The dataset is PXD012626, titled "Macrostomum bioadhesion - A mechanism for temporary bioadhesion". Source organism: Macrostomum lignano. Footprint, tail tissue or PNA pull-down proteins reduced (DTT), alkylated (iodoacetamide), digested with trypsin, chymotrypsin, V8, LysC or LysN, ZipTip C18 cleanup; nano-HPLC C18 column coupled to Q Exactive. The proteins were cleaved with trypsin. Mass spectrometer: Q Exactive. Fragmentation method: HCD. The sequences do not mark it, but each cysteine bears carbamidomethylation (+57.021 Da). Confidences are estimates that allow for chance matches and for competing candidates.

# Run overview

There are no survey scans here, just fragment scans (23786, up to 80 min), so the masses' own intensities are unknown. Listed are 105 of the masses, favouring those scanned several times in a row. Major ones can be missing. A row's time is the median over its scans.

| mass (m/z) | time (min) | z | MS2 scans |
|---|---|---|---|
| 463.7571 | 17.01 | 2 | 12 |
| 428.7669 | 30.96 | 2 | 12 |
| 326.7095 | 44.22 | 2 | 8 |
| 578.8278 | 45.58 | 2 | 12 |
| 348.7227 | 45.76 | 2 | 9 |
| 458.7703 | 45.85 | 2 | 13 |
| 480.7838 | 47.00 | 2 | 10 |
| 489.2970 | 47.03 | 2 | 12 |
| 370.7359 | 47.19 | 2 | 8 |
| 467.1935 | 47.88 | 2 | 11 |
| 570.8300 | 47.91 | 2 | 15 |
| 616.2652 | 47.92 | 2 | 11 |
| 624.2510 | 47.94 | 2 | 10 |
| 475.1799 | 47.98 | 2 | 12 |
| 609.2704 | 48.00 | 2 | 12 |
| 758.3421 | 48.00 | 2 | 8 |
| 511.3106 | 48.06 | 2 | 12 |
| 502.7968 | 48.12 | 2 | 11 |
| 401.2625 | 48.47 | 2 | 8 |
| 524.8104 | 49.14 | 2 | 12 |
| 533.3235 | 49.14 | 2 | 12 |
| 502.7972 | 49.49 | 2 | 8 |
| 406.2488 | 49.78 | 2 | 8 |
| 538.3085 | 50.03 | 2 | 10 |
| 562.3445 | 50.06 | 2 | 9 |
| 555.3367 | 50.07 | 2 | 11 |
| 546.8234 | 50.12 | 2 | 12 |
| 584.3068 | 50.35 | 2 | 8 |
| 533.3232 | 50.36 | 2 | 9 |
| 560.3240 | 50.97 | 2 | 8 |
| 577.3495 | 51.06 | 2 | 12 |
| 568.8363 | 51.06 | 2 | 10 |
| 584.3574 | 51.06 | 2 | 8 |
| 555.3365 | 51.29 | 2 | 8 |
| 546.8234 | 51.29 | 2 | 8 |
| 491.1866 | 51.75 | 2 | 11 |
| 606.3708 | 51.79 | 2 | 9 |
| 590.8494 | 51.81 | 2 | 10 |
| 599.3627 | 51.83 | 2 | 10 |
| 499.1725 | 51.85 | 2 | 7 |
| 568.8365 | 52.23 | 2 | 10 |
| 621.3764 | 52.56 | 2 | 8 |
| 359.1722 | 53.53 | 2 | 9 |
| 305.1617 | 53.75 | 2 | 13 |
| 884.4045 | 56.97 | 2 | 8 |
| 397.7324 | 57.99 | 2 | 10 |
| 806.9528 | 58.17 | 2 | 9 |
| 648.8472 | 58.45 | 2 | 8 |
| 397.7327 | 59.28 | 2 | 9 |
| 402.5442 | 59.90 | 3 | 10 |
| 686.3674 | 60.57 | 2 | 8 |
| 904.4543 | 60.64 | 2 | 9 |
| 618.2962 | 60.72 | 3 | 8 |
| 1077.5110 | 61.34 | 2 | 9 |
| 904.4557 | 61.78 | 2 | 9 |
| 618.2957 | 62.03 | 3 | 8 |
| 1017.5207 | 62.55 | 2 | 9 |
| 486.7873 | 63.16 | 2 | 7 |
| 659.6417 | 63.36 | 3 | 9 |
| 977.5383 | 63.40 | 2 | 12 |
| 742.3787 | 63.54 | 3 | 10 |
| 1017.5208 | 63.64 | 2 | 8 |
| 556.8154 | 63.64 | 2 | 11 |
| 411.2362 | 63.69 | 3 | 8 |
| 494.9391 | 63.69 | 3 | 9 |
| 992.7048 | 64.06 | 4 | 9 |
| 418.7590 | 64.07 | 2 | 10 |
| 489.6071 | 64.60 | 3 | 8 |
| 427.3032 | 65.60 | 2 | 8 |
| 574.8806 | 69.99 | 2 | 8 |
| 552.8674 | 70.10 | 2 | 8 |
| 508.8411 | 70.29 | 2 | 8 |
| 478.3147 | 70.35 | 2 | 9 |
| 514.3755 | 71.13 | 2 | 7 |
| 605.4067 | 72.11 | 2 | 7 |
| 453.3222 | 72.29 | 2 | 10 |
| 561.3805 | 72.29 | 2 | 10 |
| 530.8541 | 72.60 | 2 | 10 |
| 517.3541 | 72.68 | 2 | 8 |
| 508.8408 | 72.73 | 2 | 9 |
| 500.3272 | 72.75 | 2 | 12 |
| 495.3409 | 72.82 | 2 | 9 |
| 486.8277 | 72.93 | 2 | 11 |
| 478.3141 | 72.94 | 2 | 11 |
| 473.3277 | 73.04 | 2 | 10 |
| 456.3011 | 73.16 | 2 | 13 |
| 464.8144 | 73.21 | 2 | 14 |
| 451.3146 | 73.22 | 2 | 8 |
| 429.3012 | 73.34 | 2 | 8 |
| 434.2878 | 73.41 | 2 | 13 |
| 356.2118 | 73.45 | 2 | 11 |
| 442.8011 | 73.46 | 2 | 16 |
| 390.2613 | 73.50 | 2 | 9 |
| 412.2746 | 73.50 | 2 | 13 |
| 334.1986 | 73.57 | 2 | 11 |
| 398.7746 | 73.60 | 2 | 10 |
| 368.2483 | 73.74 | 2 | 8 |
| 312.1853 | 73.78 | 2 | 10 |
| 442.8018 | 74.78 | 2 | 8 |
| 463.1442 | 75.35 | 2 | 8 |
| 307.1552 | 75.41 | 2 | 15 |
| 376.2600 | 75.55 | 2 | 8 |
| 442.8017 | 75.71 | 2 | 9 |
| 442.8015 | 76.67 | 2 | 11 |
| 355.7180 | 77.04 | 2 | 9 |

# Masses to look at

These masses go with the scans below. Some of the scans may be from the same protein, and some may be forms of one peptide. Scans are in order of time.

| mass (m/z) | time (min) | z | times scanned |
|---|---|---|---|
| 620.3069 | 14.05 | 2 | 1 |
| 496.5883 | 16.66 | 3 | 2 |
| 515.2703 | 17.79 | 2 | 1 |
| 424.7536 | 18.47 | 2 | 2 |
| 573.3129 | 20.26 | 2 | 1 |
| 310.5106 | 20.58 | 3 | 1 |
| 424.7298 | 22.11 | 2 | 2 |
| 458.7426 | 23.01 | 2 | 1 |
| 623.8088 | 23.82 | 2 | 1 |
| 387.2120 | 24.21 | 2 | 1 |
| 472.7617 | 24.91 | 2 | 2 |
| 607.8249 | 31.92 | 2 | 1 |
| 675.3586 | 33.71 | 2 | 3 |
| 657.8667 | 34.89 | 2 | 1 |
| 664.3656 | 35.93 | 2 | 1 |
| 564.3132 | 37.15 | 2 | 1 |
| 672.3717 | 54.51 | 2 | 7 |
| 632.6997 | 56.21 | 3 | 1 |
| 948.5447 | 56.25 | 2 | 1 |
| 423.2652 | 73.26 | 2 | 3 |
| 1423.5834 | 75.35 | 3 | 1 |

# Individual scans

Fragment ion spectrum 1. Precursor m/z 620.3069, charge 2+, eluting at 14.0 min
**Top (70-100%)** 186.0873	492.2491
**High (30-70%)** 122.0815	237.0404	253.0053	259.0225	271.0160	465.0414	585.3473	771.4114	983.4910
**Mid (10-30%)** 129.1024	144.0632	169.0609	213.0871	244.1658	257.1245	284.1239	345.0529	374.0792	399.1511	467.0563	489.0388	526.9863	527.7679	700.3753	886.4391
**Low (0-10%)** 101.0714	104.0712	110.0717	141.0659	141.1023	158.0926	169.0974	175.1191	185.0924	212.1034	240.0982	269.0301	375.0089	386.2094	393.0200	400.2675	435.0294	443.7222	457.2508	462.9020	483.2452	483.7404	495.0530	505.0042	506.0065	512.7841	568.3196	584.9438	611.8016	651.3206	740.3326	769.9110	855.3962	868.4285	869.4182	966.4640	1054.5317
Peptide candidates: {"ANAPDADGQRPK": "very strong, 99%"}
Protein: TNase-like domain-containing protein (BOX15_Mlig010255g1, A0A267EPY9)
Assigned peaks:
101.0714  immonium Q
129.1024  y1-H2O
141.1023  internal-AP-CO
158.0926  a2
169.0609  b2-NH3
169.0974  internal-AP
185.0924  internal-PD-CO
186.0873  b2
213.0871  internal-PD
240.0982  b3-NH3
244.1658  y2
257.1245  b3
284.1239  internal-APD
386.2094  y7++
399.1511  internal-PDAD
400.2675  y3
443.7222  y8++
483.2452  y9-H2O++
483.7404  y9-NH3++
492.2491  y9++
527.7679  y10++
568.3196  y5-NH3
585.3473  y5
700.3753  y6
771.4114  y7
868.4285  y8-H2O
869.4182  y8-NH3
886.4391  y8
966.4640  y9-NH3
983.4910  y9
1054.5317  y10

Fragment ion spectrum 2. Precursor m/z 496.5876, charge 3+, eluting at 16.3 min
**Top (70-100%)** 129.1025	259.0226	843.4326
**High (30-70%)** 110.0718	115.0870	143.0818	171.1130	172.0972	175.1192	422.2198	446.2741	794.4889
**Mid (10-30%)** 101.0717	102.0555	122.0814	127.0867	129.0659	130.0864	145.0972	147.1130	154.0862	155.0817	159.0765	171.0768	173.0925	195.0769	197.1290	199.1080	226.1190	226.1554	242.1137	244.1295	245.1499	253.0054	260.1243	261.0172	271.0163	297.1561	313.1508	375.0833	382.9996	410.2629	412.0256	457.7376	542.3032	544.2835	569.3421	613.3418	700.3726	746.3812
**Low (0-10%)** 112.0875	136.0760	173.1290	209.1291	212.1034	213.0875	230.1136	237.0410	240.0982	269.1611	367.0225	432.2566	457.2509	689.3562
Peptide candidates: {"AATATSAAPGAADREK": "very strong, 99%"}
Protein: DUF4200 domain-containing protein (BOX15_Mlig025904g1, A0A267FN52)
Assigned peaks:
102.0555  immonium E
112.0875  immonium R-NH3
115.0870  a2
129.1025  y1-H2O
130.0864  y1-NH3
143.0818  b2
147.1130  y1
212.1034  internal-SAA-H2O
226.1190  b3-H2O
230.1136  internal-SAA
242.1137  internal-ATS-H2O
244.1295  b3
260.1243  internal-ATS
297.1561  b4-H2O
422.2198  y8++
432.2566  y3
457.7376  y9++
689.3562  y6
746.3812  y7
843.4326  y8

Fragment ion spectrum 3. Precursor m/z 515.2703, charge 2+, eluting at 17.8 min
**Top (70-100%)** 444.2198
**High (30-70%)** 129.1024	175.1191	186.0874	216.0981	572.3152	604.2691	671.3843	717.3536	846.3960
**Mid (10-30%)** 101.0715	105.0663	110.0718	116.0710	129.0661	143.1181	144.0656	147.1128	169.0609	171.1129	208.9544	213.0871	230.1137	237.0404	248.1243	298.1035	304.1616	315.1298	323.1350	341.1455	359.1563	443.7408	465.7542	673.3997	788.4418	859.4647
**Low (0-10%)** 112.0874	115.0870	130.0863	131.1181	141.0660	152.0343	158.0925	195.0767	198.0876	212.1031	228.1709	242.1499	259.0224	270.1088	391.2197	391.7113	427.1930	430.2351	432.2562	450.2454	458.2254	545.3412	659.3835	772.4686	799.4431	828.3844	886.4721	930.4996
Peptide candidates: {"(ac)-TSQVKPGDR": "very strong, 99%"}
Protein: Peroxiredoxin-5 (BOX15_Mlig027529g2, A0A267ENN1)
Assigned peaks:
101.0715  immonium Q
112.0874  immonium R-NH3
116.0710  a1
144.0656  b1
158.0925  y1-NH3
175.1191  y1
213.0871  b2-H2O
270.1088  internal-PGD
341.1455  b3-H2O
359.1563  b3
391.2197  y7-H2O++
391.7113  y7-NH3++
427.1930  y4-NH3
443.7408  y8++
444.2198  y4
458.2254  b4
572.3152  y5
671.3843  y6
799.4431  y7
886.4721  y8

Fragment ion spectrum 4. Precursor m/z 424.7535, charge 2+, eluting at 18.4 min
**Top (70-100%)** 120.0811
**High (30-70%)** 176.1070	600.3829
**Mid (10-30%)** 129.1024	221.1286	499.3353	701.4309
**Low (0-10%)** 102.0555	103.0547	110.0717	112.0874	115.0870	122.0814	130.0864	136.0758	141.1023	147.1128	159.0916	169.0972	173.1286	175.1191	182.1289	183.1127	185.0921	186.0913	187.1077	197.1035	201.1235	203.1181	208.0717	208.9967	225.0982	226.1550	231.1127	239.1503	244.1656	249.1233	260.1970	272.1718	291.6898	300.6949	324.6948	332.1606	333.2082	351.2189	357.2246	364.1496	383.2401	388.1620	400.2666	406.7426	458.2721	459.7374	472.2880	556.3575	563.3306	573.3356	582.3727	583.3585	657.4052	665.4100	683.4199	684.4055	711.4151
Peptide candidates: {"FTTVRPK": "very strong, 99%"}
Protein: Large ribosomal subunit protein eL20 (BOX15_Mlig014446g1, A0A267G200)
Assigned peaks:
112.0874  immonium R-NH3
120.0811  immonium F
129.1024  y1-H2O
130.0864  y1-NH3
147.1128  y1
173.1286  internal-TV-CO
183.1127  internal-TV-H2O
201.1235  internal-TV
221.1286  a2
226.1550  y2-H2O
231.1127  b2-H2O
244.1656  y2
249.1233  b2
291.6898  y5-H2O++
300.6949  y5++
332.1606  b3-H2O
351.2189  y6++
357.2246  internal-TVR
383.2401  y3-NH3
400.2666  y3
458.2721  internal-TTVR
499.3353  y4
582.3727  y5-H2O
583.3585  y5-NH3
600.3829  y5
683.4199  y6-H2O
684.4055  y6-NH3
701.4309  y6

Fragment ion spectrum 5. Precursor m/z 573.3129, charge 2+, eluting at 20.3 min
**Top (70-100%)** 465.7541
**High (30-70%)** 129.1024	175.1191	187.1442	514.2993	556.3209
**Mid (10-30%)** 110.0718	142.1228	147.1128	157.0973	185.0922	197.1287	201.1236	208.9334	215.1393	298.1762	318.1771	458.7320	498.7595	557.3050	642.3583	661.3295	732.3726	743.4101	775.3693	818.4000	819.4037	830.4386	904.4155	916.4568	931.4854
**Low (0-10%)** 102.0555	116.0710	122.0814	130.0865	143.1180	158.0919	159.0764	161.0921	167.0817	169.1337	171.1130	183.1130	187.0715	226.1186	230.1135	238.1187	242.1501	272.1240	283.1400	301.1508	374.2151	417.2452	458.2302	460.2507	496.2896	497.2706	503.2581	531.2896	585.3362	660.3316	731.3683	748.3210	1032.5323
Peptide candidates: {"ITTSTGAPVGNK": "very strong, 99%"}
Protein: Catalase core domain-containing protein (BOX15_Mlig009428g2, A0A267H0T7)
Assigned peaks:
129.1024  y1-H2O
130.0865  y1-NH3
147.1128  y1
187.1442  a2
197.1287  b2-H2O
215.1393  b2
226.1186  internal-GAP
230.1135  internal-TGA
298.1762  b3-H2O
301.1508  y3-NH3
318.1771  y3
417.2452  y4
497.2706  y5-NH3
514.2993  y5
585.3362  y6
642.3583  y7
743.4101  y8
830.4386  y9
931.4854  y10
1032.5323  y11
Probable co-eluting peptide: EVPSAEASPTR [z=2] - y1 175.1191, y4 460.2507, y5 531.2896, y6 660.3316, y7 731.3683, y8 818.4000

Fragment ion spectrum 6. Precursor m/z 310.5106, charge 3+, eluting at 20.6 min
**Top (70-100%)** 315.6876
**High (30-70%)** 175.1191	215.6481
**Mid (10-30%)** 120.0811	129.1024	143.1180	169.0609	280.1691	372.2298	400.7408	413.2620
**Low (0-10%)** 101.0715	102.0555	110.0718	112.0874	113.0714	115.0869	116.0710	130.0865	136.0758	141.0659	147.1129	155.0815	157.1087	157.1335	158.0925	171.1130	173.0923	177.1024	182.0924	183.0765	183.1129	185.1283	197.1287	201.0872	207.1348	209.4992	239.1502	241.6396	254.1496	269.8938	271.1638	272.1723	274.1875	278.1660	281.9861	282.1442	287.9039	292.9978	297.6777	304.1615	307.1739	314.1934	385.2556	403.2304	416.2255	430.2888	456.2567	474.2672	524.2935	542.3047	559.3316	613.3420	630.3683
Peptide candidates: {"EGLAEVRR": "very strong, 99%"}
Protein: TNase-like domain-containing protein (BOX15_Mlig010255g1, A0A267EPY9)
Assigned peaks:
102.0555  a1
112.0874  immonium R-NH3
143.1180  internal-GL-CO
157.1087  y1-H2O
157.1335  internal-LA-CO
158.0925  y1-NH3
169.0609  b2-H2O
171.1130  internal-GL
173.0923  internal-AE-CO
175.1191  y1
183.0765  internal-AE-H2O
185.1283  internal-LA
201.0872  internal-AE
207.1348  y3-NH3++
215.6481  y3++
271.1638  y4-H2O++
280.1691  y4++
282.1442  b3-H2O
307.1739  y5-NH3++
314.1934  y2-NH3
315.6876  y5++
372.2298  y6++
400.7408  y7++
413.2620  y3-NH3
430.2888  y3
456.2567  internal-AEVR
542.3047  y4-NH3
559.3316  y4
613.3420  y5-NH3
630.3683  y5

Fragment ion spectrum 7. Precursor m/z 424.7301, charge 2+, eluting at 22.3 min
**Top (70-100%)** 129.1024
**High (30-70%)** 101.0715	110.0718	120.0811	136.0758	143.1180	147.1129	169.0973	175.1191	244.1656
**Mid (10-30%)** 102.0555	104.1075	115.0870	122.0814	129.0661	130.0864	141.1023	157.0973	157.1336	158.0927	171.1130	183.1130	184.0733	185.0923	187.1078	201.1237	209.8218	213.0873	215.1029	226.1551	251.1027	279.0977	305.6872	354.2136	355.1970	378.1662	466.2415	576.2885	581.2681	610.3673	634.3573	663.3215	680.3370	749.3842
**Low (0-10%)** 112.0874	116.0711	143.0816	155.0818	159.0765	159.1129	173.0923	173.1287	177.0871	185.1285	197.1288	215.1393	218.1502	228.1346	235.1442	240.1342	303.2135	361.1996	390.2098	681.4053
Peptide candidates: {"VDYVQPK": "very strong, 98%"}
Protein: TNase-like domain-containing protein (BOX15_Mlig010255g1, A0A267EPY9)
Assigned peaks:
101.0715  immonium Q
129.1024  y1-H2O
130.0864  y1-NH3
136.0758  immonium Y
147.1129  y1
187.1078  a2
215.1029  b2
226.1551  y2-H2O
244.1656  y2
354.2136  y3-H2O
355.1970  y3-NH3
378.1662  b3
634.3573  y5
749.3842  y6

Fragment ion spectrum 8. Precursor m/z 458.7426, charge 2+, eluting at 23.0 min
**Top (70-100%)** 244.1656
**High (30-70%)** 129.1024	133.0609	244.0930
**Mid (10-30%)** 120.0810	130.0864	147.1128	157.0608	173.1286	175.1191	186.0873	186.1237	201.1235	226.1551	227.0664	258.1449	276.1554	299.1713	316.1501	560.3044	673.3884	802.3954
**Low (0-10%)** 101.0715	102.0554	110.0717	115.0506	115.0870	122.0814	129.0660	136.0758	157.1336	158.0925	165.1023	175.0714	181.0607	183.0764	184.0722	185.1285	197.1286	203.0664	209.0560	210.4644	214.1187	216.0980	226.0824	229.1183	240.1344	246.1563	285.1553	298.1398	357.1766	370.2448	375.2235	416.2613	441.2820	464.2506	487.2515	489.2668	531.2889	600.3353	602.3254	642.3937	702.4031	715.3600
Peptide candidates: {"ISDLAGDPK selected as M+1": "strong, 90%"}
Protein: TNase-like domain-containing protein (BOX15_Mlig010255g1, A0A267EPY9)
Assigned peaks:
129.1024  y1-H2O
130.0864  y1-NH3
147.1128  y1
173.1286  a2
201.1235  b2
226.1551  y2-H2O
244.1656  y2
298.1398  b3-H2O
316.1501  b3
487.2515  y5
600.3353  y6
715.3600  y7
802.3954  y8
Probable co-eluting peptide: DQLANVEK [z=2] - b2 244.0930, y2 276.1554, b3 357.1766, y3 375.2235, y4 489.2668, y5 560.3044, y6 673.3884

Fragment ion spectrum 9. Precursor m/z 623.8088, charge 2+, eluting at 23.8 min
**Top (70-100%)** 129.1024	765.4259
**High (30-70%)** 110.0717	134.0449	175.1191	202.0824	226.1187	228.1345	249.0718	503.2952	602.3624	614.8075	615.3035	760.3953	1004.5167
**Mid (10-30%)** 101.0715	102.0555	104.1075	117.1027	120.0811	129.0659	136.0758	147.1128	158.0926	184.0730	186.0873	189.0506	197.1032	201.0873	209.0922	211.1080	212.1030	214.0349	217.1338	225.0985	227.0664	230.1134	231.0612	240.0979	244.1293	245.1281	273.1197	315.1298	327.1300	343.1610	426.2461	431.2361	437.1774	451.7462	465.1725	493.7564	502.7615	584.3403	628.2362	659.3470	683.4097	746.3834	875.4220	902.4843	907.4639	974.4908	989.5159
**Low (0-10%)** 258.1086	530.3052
Peptide candidates: {"QESHYVTNLR": "strong, 85%"}
Protein: VWFD domain-containing protein (A0A1I8GGF5)
Assigned peaks:
101.0715  a1
102.0555  immonium E
110.0717  immonium H
136.0758  immonium Y
158.0926  y1-NH3
175.1191  y1
230.1134  a2
240.0979  b2-H2O
258.1086  b2
327.1300  b3-H2O
451.7462  y7++
465.1725  b4-NH3
503.2952  y4
602.3624  y5
614.8075  precursor-H2O++
615.3035  precursor-NH3++
628.2362  b5-NH3
765.4259  y6
902.4843  y7
989.5159  y8

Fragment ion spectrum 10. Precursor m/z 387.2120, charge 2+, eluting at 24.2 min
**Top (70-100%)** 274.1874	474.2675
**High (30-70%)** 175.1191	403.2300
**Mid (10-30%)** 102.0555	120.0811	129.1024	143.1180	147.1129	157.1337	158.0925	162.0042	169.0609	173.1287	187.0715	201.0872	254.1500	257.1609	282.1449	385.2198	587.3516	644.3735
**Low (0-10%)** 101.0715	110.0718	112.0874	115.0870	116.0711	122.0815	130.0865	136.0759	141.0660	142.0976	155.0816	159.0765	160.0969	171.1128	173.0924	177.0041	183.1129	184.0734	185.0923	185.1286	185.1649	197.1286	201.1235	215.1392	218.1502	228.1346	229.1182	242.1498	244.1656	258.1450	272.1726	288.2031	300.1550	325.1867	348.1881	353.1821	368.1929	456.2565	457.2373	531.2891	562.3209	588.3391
Against scan 6, the neutral mass is about 156.10 Da lighter. Shared peaks include scan 6's y1. Shifted by that mass: that scan's y3 to 274.1874 (y2 here), y4 to 403.2300 (y3 here), y5 to 474.2675 (y4 here).
Peptide candidates: {"EGLAEVR": "very strong, 98%"}
Protein: TNase-like domain-containing protein (BOX15_Mlig010255g1, A0A267EPY9)
Assigned peaks:
102.0555  a1
112.0874  immonium R-NH3
143.1180  internal-GL-CO
157.1337  internal-LA-CO
158.0925  y1-NH3
159.0765  a2
169.0609  b2-H2O
171.1128  internal-GL
173.0924  internal-AE-CO
175.1191  y1
185.1286  internal-LA
187.0715  b2
201.0872  internal-AE
201.1235  internal-EV-CO
229.1182  internal-EV
242.1498  internal-GLA
257.1609  y2-NH3
274.1874  y2
282.1449  b3-H2O
300.1550  b3
353.1821  b4-H2O
385.2198  y3-H2O
403.2300  y3
456.2565  y4-H2O
457.2373  y4-NH3
474.2675  y4
587.3516  y5
644.3735  y6

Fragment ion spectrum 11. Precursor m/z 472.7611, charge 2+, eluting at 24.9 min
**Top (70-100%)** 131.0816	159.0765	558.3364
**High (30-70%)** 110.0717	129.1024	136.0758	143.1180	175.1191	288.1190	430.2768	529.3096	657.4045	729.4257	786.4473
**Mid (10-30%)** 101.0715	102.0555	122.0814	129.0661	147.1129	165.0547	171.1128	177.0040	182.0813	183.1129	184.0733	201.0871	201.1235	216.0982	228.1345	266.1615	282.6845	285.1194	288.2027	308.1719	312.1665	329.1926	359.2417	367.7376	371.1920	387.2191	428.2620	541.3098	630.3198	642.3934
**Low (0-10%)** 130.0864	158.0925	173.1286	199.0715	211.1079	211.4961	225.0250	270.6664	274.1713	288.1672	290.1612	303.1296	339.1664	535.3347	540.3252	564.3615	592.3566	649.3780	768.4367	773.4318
Peptide candidates: {"TNSLTVGPR": "strong, 95%"}
Protein: Catalase core domain-containing protein (BOX15_Mlig009428g2, A0A267H0T7)
Assigned peaks:
158.0925  y1-NH3
175.1191  y1
199.0715  b2-NH3
216.0982  b2
285.1194  b3-H2O
303.1296  b3
312.1665  y3-NH3
329.1926  y3
428.2620  y4
529.3096  y5
642.3934  y6
729.4257  y7
Probable co-eluting peptide: SAEVQAALR [z=2] - b2 159.0765, b3 288.1190, y2 288.2027, y3 359.2417, y4 430.2768, y5 558.3364, y6 657.4045, y7 786.4473

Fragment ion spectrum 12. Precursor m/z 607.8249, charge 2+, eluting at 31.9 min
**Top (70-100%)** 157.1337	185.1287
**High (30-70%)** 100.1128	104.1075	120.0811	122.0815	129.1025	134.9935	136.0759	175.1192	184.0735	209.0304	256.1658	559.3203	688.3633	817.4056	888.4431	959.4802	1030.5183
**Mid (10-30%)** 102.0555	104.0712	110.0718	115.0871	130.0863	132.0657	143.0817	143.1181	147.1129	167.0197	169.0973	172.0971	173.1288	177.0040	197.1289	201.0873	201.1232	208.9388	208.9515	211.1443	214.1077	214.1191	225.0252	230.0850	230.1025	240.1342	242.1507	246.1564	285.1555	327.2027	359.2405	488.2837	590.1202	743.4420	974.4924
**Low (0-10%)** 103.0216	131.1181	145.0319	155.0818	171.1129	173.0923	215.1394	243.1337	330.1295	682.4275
Peptide candidates: {"ALAAAEEAEIAR": "very strong, 99%"}
Protein: CAP-Gly domain-containing protein (A0A1I8GB84)
Assigned peaks:
102.0555  immonium E
157.1337  a2
175.1192  y1
185.1287  b2
214.1191  internal-AAA
246.1564  y2
256.1658  b3
327.2027  b4
330.1295  internal-AEE
359.2405  y3
488.2837  y4
559.3203  y5
688.3633  y6
817.4056  y7
888.4431  y8
959.4802  y9
1030.5183  y10

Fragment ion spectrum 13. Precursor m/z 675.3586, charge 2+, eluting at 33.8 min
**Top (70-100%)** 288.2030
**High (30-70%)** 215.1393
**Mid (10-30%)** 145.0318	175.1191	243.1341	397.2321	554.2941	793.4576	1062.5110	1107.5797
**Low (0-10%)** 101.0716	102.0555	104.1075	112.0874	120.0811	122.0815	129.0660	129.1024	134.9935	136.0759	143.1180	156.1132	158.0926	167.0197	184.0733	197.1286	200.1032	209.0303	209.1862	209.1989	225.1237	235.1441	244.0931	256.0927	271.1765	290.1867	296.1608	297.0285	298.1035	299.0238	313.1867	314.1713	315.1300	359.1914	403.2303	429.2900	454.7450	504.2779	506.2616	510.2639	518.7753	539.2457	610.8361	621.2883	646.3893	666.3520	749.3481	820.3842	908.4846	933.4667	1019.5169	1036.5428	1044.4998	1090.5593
Peptide candidates: not identified

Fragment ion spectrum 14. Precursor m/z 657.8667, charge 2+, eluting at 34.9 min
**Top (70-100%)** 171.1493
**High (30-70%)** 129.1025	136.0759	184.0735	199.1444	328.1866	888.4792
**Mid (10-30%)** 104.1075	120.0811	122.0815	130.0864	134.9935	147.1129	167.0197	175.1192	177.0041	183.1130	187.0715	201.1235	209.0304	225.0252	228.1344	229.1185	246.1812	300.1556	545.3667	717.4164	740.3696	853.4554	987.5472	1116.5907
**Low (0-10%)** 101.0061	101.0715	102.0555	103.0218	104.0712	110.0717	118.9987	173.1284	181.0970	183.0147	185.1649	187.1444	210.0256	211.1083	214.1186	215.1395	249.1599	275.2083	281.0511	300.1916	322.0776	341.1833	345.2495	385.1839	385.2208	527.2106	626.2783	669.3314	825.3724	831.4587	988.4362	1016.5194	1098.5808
Peptide candidates: {"VVEVGNGDSLVVK": "very strong, 99%"}
Protein: TNase-like domain-containing protein (BOX15_Mlig010255g1, A0A267EPY9)
Assigned peaks:
102.0555  immonium E
129.1025  y1-H2O
130.0864  y1-NH3
147.1129  y1
171.1493  a2
199.1444  b2
246.1812  y2
300.1916  a3
328.1866  b3
345.2495  y3
545.3667  y5
717.4164  y7
831.4587  y8
888.4792  y9
987.5472  y10
1098.5808  y11-H2O
1116.5907  y11

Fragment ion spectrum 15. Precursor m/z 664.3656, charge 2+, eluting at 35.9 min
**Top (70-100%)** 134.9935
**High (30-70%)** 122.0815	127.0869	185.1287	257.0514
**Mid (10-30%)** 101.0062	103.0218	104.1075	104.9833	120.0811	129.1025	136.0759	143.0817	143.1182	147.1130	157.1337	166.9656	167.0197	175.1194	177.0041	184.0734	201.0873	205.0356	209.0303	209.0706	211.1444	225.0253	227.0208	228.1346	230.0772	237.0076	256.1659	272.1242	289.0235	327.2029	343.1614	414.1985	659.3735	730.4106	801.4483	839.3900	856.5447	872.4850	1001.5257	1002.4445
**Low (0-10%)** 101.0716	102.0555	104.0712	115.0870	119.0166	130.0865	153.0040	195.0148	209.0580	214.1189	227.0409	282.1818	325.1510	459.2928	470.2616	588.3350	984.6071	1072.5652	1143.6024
Peptide candidates: {"LAAAEAAAAEQLAK": "very strong, 99%"}
Protein: CAP-Gly domain-containing protein (A0A1I8GB84)
Assigned peaks:
101.0716  immonium Q
102.0555  immonium E
129.1025  y1-H2O
130.0865  y1-NH3
147.1130  y1
157.1337  a2
185.1287  b2
214.1189  internal-AAA
256.1659  b3
272.1242  internal-AAE
327.2029  b4
343.1614  internal-AAAE
459.2928  y4
588.3350  y5
659.3735  y6
730.4106  y7
801.4483  y8
872.4850  y9
1001.5257  y10
1072.5652  y11
1143.6024  y12

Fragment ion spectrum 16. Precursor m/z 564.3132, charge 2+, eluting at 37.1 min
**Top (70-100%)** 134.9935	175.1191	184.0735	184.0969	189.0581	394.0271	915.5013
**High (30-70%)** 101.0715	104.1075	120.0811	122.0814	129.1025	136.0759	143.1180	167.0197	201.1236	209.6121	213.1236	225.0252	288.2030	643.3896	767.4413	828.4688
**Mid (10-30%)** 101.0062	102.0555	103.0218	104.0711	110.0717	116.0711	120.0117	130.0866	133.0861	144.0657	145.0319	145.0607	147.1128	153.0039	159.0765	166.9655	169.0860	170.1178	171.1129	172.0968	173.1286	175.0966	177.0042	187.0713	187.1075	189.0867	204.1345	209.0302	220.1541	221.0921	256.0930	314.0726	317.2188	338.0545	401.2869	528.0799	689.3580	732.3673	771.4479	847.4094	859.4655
Peptide candidates: {"(ac)-AVSGQNQLLR": "very strong, 99%"}
Protein: TNase-like domain-containing protein (BOX15_Mlig010255g1, A0A267EPY9)
Assigned peaks:
101.0715  immonium Q
175.1191  y1
213.1236  b2
288.2030  y2
401.2869  y3
643.3896  y5
771.4479  y6
828.4688  y7
915.5013  y8

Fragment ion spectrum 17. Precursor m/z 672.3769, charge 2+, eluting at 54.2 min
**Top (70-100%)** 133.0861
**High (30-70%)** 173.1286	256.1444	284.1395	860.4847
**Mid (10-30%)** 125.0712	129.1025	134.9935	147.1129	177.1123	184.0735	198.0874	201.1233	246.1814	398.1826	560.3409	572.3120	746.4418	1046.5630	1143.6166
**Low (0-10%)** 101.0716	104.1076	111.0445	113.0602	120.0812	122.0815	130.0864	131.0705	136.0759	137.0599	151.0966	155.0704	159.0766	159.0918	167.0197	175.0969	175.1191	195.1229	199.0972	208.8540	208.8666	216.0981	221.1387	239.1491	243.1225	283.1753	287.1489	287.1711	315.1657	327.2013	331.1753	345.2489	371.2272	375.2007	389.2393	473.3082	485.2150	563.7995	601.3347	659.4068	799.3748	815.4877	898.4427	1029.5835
Peptide candidates: {"ASGVDVAELLLEK": "strong, 90%"}
Protein: TNase-like domain-containing protein (BOX15_Mlig010255g1, A0A267EPY9)
Assigned peaks:
129.1025  y1-H2O
130.0864  y1-NH3
147.1129  y1
159.0766  b2
198.0874  b3-H2O
216.0981  b3
287.1711  a4
315.1657  b4
371.2272  y3-H2O
389.2393  y3
815.4877  y7
1029.5835  y9

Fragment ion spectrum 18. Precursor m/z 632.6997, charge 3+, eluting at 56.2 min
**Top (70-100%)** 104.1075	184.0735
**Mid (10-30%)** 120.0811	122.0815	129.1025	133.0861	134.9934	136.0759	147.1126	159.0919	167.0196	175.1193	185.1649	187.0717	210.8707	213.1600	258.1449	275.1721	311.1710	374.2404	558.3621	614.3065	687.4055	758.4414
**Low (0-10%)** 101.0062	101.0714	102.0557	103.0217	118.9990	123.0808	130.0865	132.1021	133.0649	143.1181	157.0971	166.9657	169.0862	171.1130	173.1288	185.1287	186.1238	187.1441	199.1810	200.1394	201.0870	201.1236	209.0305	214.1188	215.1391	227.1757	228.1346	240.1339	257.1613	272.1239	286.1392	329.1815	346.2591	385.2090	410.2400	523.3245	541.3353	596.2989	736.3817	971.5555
Peptide candidates: {"VGATVLVGEVNVAEALVQK": "very strong, 99%"}
Protein: TNase-like domain-containing protein (BOX15_Mlig010255g1, A0A267EPY9)
Assigned peaks:
101.0714  immonium Q
102.0557  immonium E
129.1025  a2
130.0865  y1-NH3
147.1126  y1
157.0971  b2
200.1394  a3
228.1346  b3
257.1613  y2-H2O
258.1449  y2-NH3
272.1239  internal-AEA
275.1721  y2
286.1392  internal-VGE
311.1710  b4-H2O
329.1815  b4
374.2404  y3
385.2090  internal-VGEV
410.2400  b5-H2O
523.3245  b6-H2O
541.3353  b6
558.3621  y5
687.4055  y6
758.4414  y7
971.5555  y9

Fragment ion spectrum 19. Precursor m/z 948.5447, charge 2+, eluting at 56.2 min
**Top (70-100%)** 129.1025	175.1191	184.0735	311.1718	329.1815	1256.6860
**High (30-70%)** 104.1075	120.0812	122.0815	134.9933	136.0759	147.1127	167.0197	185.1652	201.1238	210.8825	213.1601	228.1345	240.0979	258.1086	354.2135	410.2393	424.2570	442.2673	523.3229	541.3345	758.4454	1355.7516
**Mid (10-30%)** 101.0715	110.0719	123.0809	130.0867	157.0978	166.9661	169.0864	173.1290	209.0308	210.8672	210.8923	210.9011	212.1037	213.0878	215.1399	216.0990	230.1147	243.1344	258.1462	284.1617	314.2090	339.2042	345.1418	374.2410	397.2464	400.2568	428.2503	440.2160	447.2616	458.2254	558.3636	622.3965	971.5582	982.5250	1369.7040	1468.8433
The same neutral mass as scan 18, at another charge and at about the same time. Shared peaks include scan 18's b3, b4, b6, y1, y3, y5, y7 and y9.
Peptide candidates: {"VGATVLVGEVNVAEALVQK": "very strong, 99%"}
Protein: TNase-like domain-containing protein (BOX15_Mlig010255g1, A0A267EPY9)
Assigned peaks:
101.0715  immonium Q
129.1025  a2
130.0867  y1-NH3
147.1127  y1
157.0978  b2
212.1037  internal-GAT-H2O
228.1345  b3
230.1147  internal-GAT
258.1462  y2-NH3
311.1718  b4-H2O
314.2090  internal-TVL
329.1815  b4
374.2410  y3
400.2568  a5
410.2393  b5-H2O
428.2503  b5
523.3229  b6-H2O
541.3345  b6
558.3636  y5
622.3965  b7-H2O
758.4454  y7
971.5582  y9
1256.6860  y12
1355.7516  y13
1468.8433  y14

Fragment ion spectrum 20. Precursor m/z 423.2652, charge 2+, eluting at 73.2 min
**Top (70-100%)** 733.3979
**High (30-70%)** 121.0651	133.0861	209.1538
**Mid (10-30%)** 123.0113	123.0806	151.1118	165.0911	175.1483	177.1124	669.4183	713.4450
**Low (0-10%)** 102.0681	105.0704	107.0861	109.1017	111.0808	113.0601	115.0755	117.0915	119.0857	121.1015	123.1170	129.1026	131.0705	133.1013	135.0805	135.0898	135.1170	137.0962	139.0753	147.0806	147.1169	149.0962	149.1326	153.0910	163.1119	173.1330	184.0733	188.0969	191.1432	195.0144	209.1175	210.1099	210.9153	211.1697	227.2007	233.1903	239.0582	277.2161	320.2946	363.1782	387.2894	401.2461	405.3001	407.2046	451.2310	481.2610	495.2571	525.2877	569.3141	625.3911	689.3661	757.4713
Peptide candidates: unidentified

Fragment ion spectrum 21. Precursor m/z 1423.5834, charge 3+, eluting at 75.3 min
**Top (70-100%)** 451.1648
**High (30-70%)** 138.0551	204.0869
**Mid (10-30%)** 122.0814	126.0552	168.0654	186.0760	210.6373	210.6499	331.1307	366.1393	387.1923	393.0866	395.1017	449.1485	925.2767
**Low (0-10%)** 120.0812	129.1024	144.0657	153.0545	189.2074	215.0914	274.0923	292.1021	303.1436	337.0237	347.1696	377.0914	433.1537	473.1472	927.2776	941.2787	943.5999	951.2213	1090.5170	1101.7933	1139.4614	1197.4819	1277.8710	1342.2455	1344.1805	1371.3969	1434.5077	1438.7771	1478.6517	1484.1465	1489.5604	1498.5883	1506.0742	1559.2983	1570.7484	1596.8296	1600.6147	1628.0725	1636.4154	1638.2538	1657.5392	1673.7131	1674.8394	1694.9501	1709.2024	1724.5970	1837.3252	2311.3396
Peptide candidates: not identified

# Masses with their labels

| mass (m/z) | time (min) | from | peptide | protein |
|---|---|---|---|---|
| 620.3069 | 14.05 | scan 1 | ANAPDADGQRPK | TNase-like domain-containing protein (A0A267EPY9) |
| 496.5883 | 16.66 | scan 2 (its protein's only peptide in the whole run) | AATATSAAPGAADREK | DUF4200 domain-containing protein (A0A267FN52) (rests on one peptide) |
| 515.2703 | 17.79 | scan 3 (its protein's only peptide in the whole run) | (ac)-TSQVKPGDR | Peroxiredoxin-5 (A0A267ENN1) (rests on one peptide) |
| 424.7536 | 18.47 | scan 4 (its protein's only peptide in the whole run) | FTTVRPK | Large ribosomal subunit protein eL20 (A0A267G200) (rests on one peptide) |
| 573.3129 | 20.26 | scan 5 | ITTSTGAPVGNK | Catalase core domain-containing protein (A0A267H0T7) |
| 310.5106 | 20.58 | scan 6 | EGLAEVRR | TNase-like domain-containing protein (A0A267EPY9) |
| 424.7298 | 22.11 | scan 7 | VDYVQPK | TNase-like domain-containing protein (A0A267EPY9) |
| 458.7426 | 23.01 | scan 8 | ISDLAGDPK selected as M+1 | TNase-like domain-containing protein (A0A267EPY9) |
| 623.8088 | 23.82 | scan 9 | QESHYVTNLR | VWFD domain-containing protein (A0A1I8GGF5) |
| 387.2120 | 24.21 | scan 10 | EGLAEVR | TNase-like domain-containing protein (A0A267EPY9) |
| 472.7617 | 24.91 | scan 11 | TNSLTVGPR | Catalase core domain-containing protein (A0A267H0T7) |
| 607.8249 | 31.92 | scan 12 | ALAAAEEAEIAR | CAP-Gly domain-containing protein (A0A1I8GB84) |
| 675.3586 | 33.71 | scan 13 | unassigned | - |
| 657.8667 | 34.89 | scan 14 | VVEVGNGDSLVVK | TNase-like domain-containing protein (A0A267EPY9) |
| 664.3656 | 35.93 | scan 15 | LAAAEAAAAEQLAK | CAP-Gly domain-containing protein (A0A1I8GB84) |
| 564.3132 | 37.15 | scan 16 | (ac)-AVSGQNQLLR | TNase-like domain-containing protein (A0A267EPY9) |
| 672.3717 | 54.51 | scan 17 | ASGVDVAELLLEK | TNase-like domain-containing protein (A0A267EPY9) |
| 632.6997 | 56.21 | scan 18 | VGATVLVGEVNVAEALVQK | TNase-like domain-containing protein (A0A267EPY9) |
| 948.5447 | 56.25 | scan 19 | VGATVLVGEVNVAEALVQK | TNase-like domain-containing protein (A0A267EPY9) |
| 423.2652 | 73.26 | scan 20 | unassigned | - |
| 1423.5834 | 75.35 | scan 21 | unassigned | - |

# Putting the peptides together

- Scans 1, 6, 7, 8, 10, 14, 16, 17, 18 and 19: 9 peptides of TNase-like domain-containing protein (BOX15_Mlig010255g1, A0A267EPY9). These scans cover residues 2-11, 120-127, 389-401, 421-432, 463-469, 477-495, 542-550 and 894-906 of its 956 residues.
- Scans 5 and 11: 2 peptides of Catalase core domain-containing protein (BOX15_Mlig009428g2, A0A267H0T7). These scans cover residues 25-45 of its 505 residues.
- Scans 12 and 15: 2 peptides of CAP-Gly domain-containing protein (A0A1I8GB84). These scans cover residues 374-385 and 515-528 of its 797 residues.